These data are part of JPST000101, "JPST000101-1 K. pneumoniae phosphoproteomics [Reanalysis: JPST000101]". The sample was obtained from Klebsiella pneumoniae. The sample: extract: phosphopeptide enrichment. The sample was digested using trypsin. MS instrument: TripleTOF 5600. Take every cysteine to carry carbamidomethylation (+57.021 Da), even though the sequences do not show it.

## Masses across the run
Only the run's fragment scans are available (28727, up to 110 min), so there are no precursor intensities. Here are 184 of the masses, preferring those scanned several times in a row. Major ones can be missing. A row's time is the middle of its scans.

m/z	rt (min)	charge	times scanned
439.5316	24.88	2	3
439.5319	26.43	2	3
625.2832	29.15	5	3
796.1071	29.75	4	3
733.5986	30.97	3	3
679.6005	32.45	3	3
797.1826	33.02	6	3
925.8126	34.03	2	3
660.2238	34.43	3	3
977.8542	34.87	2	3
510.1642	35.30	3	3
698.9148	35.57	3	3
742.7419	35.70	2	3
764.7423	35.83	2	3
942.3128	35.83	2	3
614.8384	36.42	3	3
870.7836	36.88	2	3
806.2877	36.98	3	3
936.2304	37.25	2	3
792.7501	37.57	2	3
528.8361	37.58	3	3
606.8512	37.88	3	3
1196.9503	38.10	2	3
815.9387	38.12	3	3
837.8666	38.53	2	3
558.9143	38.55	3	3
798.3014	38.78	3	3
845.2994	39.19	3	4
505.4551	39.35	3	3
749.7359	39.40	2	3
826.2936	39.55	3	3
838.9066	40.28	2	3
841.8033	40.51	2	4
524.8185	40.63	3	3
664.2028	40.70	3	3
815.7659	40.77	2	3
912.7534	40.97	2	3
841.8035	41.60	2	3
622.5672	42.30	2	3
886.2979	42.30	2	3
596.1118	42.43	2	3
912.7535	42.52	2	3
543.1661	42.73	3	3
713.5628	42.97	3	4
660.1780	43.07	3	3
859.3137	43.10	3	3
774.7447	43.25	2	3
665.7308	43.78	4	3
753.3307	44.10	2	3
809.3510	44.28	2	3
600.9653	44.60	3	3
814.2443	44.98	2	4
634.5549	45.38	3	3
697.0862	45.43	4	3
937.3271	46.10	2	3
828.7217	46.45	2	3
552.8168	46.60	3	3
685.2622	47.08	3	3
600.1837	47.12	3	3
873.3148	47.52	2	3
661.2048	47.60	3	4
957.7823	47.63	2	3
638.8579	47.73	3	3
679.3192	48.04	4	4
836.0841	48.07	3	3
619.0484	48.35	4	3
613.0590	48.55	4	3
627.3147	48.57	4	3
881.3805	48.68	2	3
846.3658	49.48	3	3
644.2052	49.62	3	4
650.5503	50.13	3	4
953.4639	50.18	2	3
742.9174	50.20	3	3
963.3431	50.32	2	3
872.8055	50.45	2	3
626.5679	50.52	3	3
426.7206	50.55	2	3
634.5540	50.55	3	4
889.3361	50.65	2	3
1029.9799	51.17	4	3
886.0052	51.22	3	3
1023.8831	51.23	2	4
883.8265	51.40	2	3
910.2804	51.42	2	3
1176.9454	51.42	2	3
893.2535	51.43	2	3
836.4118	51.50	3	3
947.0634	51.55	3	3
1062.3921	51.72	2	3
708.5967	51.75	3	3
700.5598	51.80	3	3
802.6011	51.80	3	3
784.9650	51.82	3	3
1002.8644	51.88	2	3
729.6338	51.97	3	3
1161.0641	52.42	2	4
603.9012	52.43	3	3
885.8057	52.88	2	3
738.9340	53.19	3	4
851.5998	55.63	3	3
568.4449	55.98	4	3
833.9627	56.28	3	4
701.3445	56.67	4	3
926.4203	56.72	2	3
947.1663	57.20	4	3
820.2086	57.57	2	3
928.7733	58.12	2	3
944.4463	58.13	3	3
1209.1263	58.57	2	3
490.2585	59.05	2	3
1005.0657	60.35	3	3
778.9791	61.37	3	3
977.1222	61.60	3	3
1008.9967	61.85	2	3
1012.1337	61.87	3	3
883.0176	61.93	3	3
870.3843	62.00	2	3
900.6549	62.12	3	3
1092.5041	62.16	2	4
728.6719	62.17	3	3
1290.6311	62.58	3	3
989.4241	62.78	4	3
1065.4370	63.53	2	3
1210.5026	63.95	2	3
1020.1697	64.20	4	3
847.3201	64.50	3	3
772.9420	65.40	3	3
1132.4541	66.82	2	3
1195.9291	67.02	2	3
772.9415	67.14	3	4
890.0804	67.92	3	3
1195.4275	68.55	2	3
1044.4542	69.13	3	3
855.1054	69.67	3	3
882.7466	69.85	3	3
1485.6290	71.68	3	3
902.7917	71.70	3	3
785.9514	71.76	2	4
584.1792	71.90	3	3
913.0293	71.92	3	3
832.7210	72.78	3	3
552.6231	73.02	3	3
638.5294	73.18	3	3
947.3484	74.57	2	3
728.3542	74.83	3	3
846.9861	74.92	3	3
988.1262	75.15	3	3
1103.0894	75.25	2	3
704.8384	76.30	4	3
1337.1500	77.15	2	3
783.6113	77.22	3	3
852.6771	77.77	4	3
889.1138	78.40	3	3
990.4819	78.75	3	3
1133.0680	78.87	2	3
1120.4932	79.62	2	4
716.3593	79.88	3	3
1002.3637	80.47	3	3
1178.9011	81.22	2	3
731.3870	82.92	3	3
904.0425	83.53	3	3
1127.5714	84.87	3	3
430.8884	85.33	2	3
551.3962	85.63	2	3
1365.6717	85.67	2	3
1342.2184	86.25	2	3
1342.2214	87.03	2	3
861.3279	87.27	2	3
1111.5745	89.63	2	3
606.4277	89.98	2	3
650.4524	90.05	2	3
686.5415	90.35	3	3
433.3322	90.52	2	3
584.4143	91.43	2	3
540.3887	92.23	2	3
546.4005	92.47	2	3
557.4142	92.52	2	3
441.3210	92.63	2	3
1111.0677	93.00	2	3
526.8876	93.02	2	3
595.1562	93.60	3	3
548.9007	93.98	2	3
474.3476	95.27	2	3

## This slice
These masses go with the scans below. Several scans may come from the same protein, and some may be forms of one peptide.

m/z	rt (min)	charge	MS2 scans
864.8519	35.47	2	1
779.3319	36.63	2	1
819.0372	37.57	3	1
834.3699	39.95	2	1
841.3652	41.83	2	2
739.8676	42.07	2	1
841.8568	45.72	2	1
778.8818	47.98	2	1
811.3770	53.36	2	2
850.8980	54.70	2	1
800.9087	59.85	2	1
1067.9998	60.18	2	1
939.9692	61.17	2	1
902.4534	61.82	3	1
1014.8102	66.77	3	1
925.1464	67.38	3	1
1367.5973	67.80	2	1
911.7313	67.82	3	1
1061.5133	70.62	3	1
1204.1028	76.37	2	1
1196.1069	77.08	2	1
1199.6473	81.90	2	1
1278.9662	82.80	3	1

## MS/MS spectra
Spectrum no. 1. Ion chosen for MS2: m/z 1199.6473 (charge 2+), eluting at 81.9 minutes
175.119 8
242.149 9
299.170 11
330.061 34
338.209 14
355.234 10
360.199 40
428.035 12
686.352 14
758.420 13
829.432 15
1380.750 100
Annotation: {"175.119": "y1", "360.199": "y3", "758.420": "y7", "1380.750": "y13", "242.149": "b2", "355.234": "b3", "338.209": "b3-NH3", "686.352": "b6-NH3", "299.170": "internal LAN"}
Candidate sequences:
#1 QLLANYESVPNNIIAAIVDANR 0.90

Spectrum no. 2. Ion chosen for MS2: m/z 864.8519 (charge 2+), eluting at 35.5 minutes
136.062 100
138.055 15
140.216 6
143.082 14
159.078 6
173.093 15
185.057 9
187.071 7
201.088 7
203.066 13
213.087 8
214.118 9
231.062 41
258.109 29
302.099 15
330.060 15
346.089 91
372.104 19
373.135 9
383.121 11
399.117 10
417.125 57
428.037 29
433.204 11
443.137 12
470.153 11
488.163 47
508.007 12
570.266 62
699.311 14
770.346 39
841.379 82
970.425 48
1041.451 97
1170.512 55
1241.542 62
Annotation: {"433.204": "y3", "570.266": "y4", "699.311": "y5", "770.346": "y6", "841.379": "y7", "970.425": "y8", "1041.451": "y9", "1170.512": "y10", "1241.542": "y11", "231.062": "b2", "346.089": "b3", "417.125": "b4", "488.163": "b5", "399.117": "b4-H2O", "470.153": "b5-H2O", "203.066": "a2", "143.082": "internal AA", "159.078": "internal DA-CO", "173.093": "internal AE-CO", "187.071": "internal DA", "201.088": "internal AE", "214.118": "internal AAA", "258.109": "internal DAA", "302.099": "internal DDA", "373.135": "internal DDAA"}
Candidate sequences:
#1 DDDAAAEAEAAEHREE 0.99

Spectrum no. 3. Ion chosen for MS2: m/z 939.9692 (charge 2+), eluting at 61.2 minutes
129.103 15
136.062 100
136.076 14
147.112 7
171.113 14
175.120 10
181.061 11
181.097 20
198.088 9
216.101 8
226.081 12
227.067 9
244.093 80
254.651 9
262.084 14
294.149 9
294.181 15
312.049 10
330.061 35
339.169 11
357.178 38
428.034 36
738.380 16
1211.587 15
Annotation: {"147.112": "y1", "1211.587": "y11", "244.093": "b2", "357.178": "b3", "129.103": "y1-H2O", "226.081": "b2-H2O", "227.067": "b2-NH3", "339.169": "b3-H2O", "216.101": "a2"}
Candidate sequences:
#1 QDIPTLFTDSTEAEAIK 0.85

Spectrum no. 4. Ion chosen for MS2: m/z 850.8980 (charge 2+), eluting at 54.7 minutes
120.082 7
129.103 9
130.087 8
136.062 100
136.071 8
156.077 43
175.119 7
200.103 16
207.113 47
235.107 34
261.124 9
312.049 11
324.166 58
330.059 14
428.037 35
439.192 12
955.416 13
Annotation: {"156.077": "y1", "324.166": "y3", "439.192": "y4", "955.416": "y9", "235.107": "b2", "207.113": "a2", "200.103": "internal AQ", "120.082": "imm(F)"}
Candidate sequences:
#1 SFAQALQSSINDDPAH 0.90

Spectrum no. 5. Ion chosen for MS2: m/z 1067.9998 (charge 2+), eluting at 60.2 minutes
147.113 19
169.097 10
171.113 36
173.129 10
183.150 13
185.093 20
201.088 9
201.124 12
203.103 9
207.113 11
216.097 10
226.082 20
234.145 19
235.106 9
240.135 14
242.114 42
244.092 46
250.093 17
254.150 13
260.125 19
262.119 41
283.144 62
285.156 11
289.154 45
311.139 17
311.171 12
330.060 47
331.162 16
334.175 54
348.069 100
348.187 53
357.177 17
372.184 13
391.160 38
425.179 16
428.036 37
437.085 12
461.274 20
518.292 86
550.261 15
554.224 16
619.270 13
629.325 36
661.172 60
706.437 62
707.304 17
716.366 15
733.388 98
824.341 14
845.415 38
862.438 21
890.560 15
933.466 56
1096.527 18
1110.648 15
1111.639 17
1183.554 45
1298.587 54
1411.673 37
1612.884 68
Annotation: {"147.113": "y1", "234.145": "y2", "348.187": "y3", "461.274": "y4", "518.292": "y5", "733.388": "y7", "862.438": "y8", "933.466": "y9", "1096.527": "y10", "1183.554": "y11", "1298.587": "y12", "1411.673": "y13", "171.113": "b2", "334.175": "b3", "331.162": "y3-NH3", "629.325": "y6-NH3", "716.366": "y7-NH3", "707.304": "b6-NH3", "201.088": "internal AE", "207.113": "internal AY-CO", "216.097": "internal SQ", "226.082": "internal NE-H2O", "235.106": "internal AY", "244.092": "internal NE", "262.119": "internal FN", "283.144": "internal YF-CO", "285.156": "internal GLN", "311.139": "internal YF", "357.177": "internal NEL", "391.160": "internal FNE", "554.224": "internal YFNE"}
Candidate sequences:
#1 VAYFNELDSYAESQGLNSK 0.99

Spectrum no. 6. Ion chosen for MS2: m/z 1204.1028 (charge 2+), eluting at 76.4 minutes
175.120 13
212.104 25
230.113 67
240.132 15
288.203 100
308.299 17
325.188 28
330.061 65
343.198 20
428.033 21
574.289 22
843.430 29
Annotation: {"175.120": "y1", "288.203": "y2", "574.289": "y5", "230.113": "b3", "343.198": "b4", "212.104": "b3-H2O", "325.188": "b4-H2O"}
Candidate sequences:
#1 GATLIGSGIETM(ox)QQISMVGNDLR 0.35
#2 GATLIGSGIETMQQISM(ox)VGNDLR 0.25
Positional isomers that this scan does not fully resolve.

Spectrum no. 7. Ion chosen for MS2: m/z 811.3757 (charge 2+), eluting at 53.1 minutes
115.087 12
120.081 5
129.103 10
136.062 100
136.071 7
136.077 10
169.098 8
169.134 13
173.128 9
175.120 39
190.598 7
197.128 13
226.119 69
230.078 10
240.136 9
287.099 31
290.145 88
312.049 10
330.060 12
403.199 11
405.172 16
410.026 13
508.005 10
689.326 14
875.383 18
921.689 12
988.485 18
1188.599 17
Annotation: {"175.120": "y1", "290.145": "y2", "405.172": "y3", "689.326": "y6", "875.383": "y8", "988.485": "y9", "1188.599": "y11", "230.078": "b2", "287.099": "b3", "120.081": "imm(F)"}
Candidate sequences:
#1 DNGFTVLDAGQVN(deam)DR 0.99

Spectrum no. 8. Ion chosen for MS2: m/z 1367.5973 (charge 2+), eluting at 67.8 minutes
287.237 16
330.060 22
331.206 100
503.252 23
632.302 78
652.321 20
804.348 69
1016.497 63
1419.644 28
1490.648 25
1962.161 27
Annotation: {"331.206": "y3", "503.252": "y5", "632.302": "y6", "1016.497": "y10", "1419.644": "y13", "1490.648": "y14", "804.348": "b8"}
Candidate sequences:
#1 SNASSEVEFYEACGWLVGDEGDGVR with an M+1 precursor 0.85

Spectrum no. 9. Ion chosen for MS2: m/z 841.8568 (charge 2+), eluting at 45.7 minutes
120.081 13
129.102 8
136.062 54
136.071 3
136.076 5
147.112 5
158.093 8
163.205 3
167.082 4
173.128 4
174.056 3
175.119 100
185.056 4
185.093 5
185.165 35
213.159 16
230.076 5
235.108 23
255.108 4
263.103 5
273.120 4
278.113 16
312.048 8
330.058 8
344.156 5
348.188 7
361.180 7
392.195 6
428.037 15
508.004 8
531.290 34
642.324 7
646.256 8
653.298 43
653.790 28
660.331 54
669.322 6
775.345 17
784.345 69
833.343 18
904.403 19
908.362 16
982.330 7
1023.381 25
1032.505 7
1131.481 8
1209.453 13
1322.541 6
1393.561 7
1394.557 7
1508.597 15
Annotation: {"175.119": "y1", "361.180": "y3", "531.290": "y5", "660.331": "y6", "904.403": "y8", "653.298": "y11++", "784.345": "y13++", "263.103": "b2", "908.362": "b7", "1023.381": "b8", "1209.453": "b10", "1322.541": "b11", "1393.561": "b12", "1508.597": "b13", "158.093": "y1-NH3", "273.120": "y2-NH3", "344.156": "y3-NH3", "642.324": "y6-H2O", "235.108": "a2", "833.343": "prec-NH3++", "230.076": "internal DN", "120.081": "imm(F)", "1394.557": "b12 isotope"}
Candidate sequences:
#1 N(deam)FDNMREDEGLADR 0.99

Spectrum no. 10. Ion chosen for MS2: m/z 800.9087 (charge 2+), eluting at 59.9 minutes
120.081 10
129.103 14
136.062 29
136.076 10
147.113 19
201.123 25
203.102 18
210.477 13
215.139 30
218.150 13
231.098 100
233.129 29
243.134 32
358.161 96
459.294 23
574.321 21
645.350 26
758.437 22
Annotation: {"147.113": "y1", "218.150": "y2", "459.294": "y4", "574.321": "y5", "758.437": "y7", "243.134": "b2", "358.161": "b3", "129.103": "y1-H2O", "201.123": "y2-NH3", "215.139": "a2"}
Candidate sequences:
#1 IEDIDQEIADLQAK 0.99

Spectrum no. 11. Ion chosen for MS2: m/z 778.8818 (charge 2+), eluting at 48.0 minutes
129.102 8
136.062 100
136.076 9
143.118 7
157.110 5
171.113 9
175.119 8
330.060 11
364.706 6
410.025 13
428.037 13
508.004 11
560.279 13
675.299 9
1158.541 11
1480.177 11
Annotation: {"175.119": "y1", "560.279": "y5", "675.299": "y6", "1158.541": "y11", "171.113": "b2", "157.110": "y1-H2O", "143.118": "a2"}
Candidate sequences:
#1 GLIDPGETVDEAANR 0.90

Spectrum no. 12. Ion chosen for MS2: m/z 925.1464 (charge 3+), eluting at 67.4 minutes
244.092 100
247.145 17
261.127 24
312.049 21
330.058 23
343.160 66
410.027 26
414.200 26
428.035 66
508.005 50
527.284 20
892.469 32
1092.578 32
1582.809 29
Annotation: {"892.469": "y8", "1092.578": "y10", "244.092": "b2", "343.160": "b3", "414.200": "b4", "527.284": "b5"}
Candidate sequences:
#1 DQVALVSQNVHLFNDTVANNIAYAR with an M+1 precursor 0.85

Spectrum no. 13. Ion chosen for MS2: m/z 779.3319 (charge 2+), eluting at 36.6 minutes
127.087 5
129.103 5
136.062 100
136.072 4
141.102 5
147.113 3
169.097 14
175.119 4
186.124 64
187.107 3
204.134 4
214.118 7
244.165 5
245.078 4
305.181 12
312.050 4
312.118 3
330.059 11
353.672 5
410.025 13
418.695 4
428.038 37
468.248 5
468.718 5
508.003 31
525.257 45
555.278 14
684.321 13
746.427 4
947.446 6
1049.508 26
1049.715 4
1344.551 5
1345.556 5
Annotation: {"147.113": "y1", "204.134": "y2", "305.181": "y3", "468.248": "y4", "555.278": "y5", "684.321": "y6", "1344.551": "y12", "214.118": "b2", "129.103": "y1-H2O", "187.107": "y2-NH3", "312.118": "b3-NH3", "186.124": "a2", "1345.556": "y12 isotope"}
Candidate sequences:
#1 NVDEDDSVESYTGK 0.99

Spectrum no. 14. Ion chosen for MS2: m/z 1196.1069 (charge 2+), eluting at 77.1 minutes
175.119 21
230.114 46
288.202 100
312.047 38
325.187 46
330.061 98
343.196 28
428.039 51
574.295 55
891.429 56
Annotation: {"175.119": "y1", "288.202": "y2", "574.295": "y5", "891.429": "y8", "230.114": "b3", "343.196": "b4", "325.187": "b4-H2O"}
Candidate sequences:
#1 GATLIGSGIETMQQISMVGNDLR 0.90

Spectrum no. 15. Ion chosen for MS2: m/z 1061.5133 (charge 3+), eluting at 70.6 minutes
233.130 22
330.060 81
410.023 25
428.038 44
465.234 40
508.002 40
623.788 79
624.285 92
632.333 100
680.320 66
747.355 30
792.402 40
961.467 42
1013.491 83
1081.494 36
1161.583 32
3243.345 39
Annotation: {"632.333": "y6", "747.355": "y7", "961.467": "y9", "1161.583": "y11", "792.402": "b8", "465.234": "b9++", "623.788": "b12++", "680.320": "b13++", "624.285": "b12++ isotope"}
Candidate sequences:
#1 RGTSVFSGHMGELVASELCTVVDDGTIADR with an M+3 precursor 0.90

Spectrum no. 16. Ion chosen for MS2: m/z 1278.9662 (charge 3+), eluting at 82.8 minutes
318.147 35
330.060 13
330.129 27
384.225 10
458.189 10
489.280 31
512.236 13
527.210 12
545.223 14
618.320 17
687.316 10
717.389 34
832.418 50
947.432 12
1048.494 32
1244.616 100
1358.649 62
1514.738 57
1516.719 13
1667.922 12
Annotation: {"489.280": "y4", "618.320": "y5", "717.389": "y6", "832.418": "y7", "947.432": "y8", "1048.494": "y9", "1244.616": "y11", "1358.649": "y12", "1514.738": "y14", "330.129": "b3", "458.189": "b4", "545.223": "b5", "527.210": "b5-H2O", "384.225": "internal IAAQ"}
Candidate sequences:
#1 DDVQSIAAQIYEGLSFGAGDAVIGVNPVTDDVENLSR 0.90

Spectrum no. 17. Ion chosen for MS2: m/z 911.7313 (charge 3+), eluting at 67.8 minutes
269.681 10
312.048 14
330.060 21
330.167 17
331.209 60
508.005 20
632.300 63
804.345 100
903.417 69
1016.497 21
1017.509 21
Annotation: {"331.209": "y3", "632.300": "y6", "903.417": "y9", "1016.497": "y10", "804.345": "b8", "1017.509": "y10 isotope"}
Candidate sequences:
#1 SNASSEVEFYEACGWLVGDEGDGVR 0.60

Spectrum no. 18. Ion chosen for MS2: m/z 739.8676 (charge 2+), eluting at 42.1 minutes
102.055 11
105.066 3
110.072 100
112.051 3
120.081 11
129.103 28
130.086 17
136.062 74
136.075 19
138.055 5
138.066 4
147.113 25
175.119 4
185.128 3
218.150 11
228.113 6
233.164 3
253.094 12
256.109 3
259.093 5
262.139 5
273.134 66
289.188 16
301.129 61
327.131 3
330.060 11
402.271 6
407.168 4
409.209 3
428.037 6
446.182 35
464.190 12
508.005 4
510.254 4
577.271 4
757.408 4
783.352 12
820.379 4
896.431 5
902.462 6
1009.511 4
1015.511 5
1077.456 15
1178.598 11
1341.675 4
Annotation: {"147.113": "y1", "218.150": "y2", "289.188": "y3", "402.271": "y4", "902.462": "y9", "1178.598": "y11", "1341.675": "y12", "301.129": "b2", "464.190": "b3", "577.271": "b4", "1077.456": "b9", "129.103": "y1-H2O", "130.086": "y1-NH3", "446.182": "b3-H2O", "273.134": "a2", "185.128": "internal IA", "259.093": "internal EE", "102.055": "imm(E)", "110.072": "imm(H)", "136.075": "imm(Y)"}
Candidate sequences:
#1 HYYLGNAEEIAAK 0.99
Probable co-eluting peptide: AM(ox)HDLIASDTFDK/2 at m/z 740.34, with y2 262.139, y3 409.209, y4 510.254, y7 783.352, y8 896.431

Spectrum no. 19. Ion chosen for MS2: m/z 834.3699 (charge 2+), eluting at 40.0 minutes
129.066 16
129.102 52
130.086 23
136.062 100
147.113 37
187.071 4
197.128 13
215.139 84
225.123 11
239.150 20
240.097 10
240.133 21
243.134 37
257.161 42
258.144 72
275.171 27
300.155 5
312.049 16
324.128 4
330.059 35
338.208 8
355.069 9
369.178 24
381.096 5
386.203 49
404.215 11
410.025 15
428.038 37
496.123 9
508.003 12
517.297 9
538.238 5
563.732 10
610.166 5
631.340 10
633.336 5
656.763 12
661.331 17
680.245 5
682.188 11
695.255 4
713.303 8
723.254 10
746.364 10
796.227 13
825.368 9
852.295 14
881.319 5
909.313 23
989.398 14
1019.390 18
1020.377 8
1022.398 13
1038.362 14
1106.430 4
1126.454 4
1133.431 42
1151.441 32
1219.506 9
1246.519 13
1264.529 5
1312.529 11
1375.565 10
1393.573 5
Annotation: {"147.113": "y1", "275.171": "y2", "404.215": "y3", "517.297": "y4", "631.340": "y5", "746.364": "y6", "989.398": "y7", "1126.454": "y8", "563.732": "y8++", "1312.529": "y10", "656.763": "y10++", "713.303": "y11++", "243.134": "b2", "1151.441": "b9", "1264.529": "b10", "1393.573": "b11", "129.102": "y1-H2O", "130.086": "y1-NH3", "257.161": "y2-H2O", "258.144": "y2-NH3", "386.203": "y3-H2O", "225.123": "b2-H2O", "338.208": "b3-H2O", "661.331": "b6-H2O", "1019.390": "b8-H2O", "1133.431": "b9-H2O", "1246.519": "b10-H2O", "1375.565": "b11-H2O", "215.139": "a2", "825.368": "prec-H2O++", "187.071": "internal GE", "300.155": "internal LGE", "324.128": "internal GEH", "381.096": "internal HY(ph)", "496.123": "internal HY(ph)D", "610.166": "internal HY(ph)DN"}
Candidate sequences:
#1 EILGEHY(ph)DNIEQK 0.99

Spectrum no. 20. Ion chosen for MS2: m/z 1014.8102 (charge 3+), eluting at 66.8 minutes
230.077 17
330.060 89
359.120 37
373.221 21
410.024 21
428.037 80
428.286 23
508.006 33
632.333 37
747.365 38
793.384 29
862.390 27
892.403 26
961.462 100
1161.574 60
Annotation: {"632.333": "y6", "747.365": "y7", "862.390": "y8", "961.462": "y9", "1161.574": "y11"}
Candidate sequences:
#1 GTSVFSGHM(ox)GELVASELCTVVDDGTIADR with an M+3 precursor 0.60

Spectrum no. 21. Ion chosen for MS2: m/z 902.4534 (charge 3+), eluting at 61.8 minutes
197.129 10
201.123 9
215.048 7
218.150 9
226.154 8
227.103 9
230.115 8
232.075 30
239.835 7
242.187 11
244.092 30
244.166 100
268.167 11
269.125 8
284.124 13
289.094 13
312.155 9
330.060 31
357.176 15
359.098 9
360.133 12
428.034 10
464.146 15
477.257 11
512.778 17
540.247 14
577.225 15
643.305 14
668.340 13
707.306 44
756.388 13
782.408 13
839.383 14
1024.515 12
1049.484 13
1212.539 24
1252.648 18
Annotation: {"244.166": "y2", "707.306": "y6", "1049.484": "y9", "1212.539": "y10", "477.257": "b9++", "512.778": "b10++", "1252.648": "b12", "226.154": "y2-H2O", "643.305": "y6-CH4SO", "756.388": "y7-CH4SO", "268.167": "b3-H2O", "284.124": "internal PEG", "357.176": "internal LDQ", "464.146": "internal SNM(ox)D"}
Candidate sequences:
#1 ATLKPEGQQALDQLYTQLSNM(ox)DPK 0.90

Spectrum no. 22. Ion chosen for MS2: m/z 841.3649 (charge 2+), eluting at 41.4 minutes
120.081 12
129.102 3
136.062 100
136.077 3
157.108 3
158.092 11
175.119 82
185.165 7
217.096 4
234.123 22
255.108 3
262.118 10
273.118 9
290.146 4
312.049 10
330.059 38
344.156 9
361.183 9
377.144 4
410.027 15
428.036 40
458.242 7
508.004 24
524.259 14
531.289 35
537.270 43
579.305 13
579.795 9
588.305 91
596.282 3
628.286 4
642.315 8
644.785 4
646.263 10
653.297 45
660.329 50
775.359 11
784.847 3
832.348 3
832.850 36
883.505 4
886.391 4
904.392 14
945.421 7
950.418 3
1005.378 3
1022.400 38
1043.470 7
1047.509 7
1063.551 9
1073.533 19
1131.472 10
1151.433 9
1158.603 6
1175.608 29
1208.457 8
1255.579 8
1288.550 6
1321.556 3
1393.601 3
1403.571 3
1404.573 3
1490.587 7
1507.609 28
Against scan 9, this peptide measures about 0.98 Da lighter. Recurring here: scan 9's y1, y3, y5, y6, y8 and y11++. Moved by the same mass: that scan's b2 to 262.118, b8 to 1022.400, b10 to 1208.457, b11 to 1321.556, b13 to 1507.609.
Annotation: {"175.119": "y1", "290.146": "y2", "361.183": "y3", "531.289": "y5", "660.329": "y6", "775.359": "y7", "904.392": "y8", "596.282": "y10++", "653.297": "y11++", "262.118": "b2", "377.144": "b3", "1022.400": "b8", "1151.433": "b9", "1208.457": "b10", "1321.556": "b11", "1507.609": "b13", "157.108": "y1-H2O", "158.092": "y1-NH3", "273.118": "y2-NH3", "344.156": "y3-NH3", "642.315": "y6-H2O", "886.391": "y8-H2O", "1043.470": "y9-NH3", "1288.550": "y11-NH3", "644.785": "y11-NH3++", "1403.571": "y12-NH3", "1005.378": "b8-NH3", "1490.587": "b13-NH3", "234.123": "a2", "832.348": "prec-H2O++", "832.850": "prec-NH3++", "120.081": "imm(F)", "1404.573": "y12-NH3 isotope"}
Candidate sequences:
#1 NFDNMREDEGLADR 0.99

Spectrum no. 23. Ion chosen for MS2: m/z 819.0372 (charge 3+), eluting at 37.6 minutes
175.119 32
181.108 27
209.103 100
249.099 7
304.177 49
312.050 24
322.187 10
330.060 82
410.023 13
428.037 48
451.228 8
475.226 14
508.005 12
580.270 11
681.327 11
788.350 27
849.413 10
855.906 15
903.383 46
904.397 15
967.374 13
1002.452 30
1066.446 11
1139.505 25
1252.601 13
Annotation: {"175.119": "y1", "475.226": "y4", "967.374": "y8", "1066.446": "y9", "209.103": "b2", "322.187": "b3", "451.228": "b4", "580.270": "b5", "681.327": "b6", "849.413": "b8", "1252.601": "b11", "788.350": "y7-CH4SO", "903.383": "y8-CH4SO", "1002.452": "y9-CH4SO", "1139.505": "y10-CH4SO", "304.177": "b3-H2O", "181.108": "a2"}
Candidate sequences:
#1 HALEETPAFQQHVDTM(ox)EQGDR 0.99

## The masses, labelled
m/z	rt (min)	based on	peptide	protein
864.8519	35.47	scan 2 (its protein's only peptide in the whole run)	DDDAAAEAEAAEHREE	tatC (rests on one peptide)
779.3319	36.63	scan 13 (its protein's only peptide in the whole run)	NVDEDDSVESYTGK	HTH-type transcriptional regulator HexR (A0A1L5VWQ8) (rests on one peptide)
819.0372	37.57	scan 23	HALEETPAFQQHVDTM(ox)EQGDR	proP
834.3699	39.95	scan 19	EILGEHY(ph)DNIEQK	proP
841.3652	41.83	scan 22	NFDNMREDEGLADR	ahpC
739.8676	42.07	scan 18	HYYLGNAEEIAAK	gpmA
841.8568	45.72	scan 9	N(deam)FDNMREDEGLADR	ahpC
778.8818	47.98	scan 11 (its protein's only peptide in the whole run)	GLIDPGETVDEAANR	ADP compounds hydrolase NudE (A0A2X3CMK7) (rests on one peptide)
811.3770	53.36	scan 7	DNGFTVLDAGQVN(deam)DR	speB
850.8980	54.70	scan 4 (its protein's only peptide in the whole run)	SFAQALQSSINDDPAH	KPN78578_25810 (rests on one peptide)
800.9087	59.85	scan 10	IEDIDQEIADLQAK	proP
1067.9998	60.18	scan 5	VAYFNELDSYAESQGLNSK	UDP-glucose 6-dehydrogenase (A0A483TNS1)
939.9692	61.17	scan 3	QDIPTLFTDSTEAEAIK	UDP-glucose 6-dehydrogenase (A0A483TNS1)
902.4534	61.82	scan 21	ATLKPEGQQALDQLYTQLSNM(ox)DPK	ompA
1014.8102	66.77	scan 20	GTSVFSGHM(ox)GELVASELCTVVDDGTIADR with an M+3 precursor (uncertain)	tldD, if the peptide is right
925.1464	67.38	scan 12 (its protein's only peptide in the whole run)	DQVALVSQNVHLFNDTVANNIAYAR with an M+1 precursor	msbA (rests on one peptide)
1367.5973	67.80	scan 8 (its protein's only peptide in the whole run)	SNASSEVEFYEACGWLVGDEGDGVR with an M+1 precursor	Isovaleryl-CoA dehydrogenase (A0A483FIX6) (rests on one peptide)
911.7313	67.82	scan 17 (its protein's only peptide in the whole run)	SNASSEVEFYEACGWLVGDEGDGVR (uncertain)	Isovaleryl-CoA dehydrogenase (A0A483FIX6), if the peptide is right (rests on one peptide)
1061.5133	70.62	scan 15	RGTSVFSGHMGELVASELCTVVDDGTIADR with an M+3 precursor	tldD
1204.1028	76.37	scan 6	GATLIGSGIETM(ox)QQISMVGNDLR (only a guess)	tldD, if the peptide is right
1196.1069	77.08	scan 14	GATLIGSGIETMQQISMVGNDLR	tldD
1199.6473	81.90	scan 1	QLLANYESVPNNIIAAIVDANR	UDP-glucose 6-dehydrogenase (A0A483TNS1)
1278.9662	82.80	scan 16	DDVQSIAAQIYEGLSFGAGDAVIGVNPVTDDVENLSR	Ethanolamine ammonia-lyase large subunit (A0A378FZR4)

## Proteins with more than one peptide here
- Scans 1, 3 and 5: 3 peptides of UDP-glucose 6-dehydrogenase (ETH53_27665, A0A483TNS1). These scans cover residues 181-197, 208-226 and 260-281 of its 388 residues.
- Scans 10, 19 and 23: 3 peptides of Proline/betaine transporter (proP, A0A060VEQ1). These scans cover residues 219-239 and 461-487 of its 500 residues.
- Scans 14 and 15: 2 peptides of Suppresses inhibitory activity of CsrA (tldD, A6TER1). These scans cover residues 276-305 and 424-446 of its 481 residues. Scans 6 and 20 may belong here too.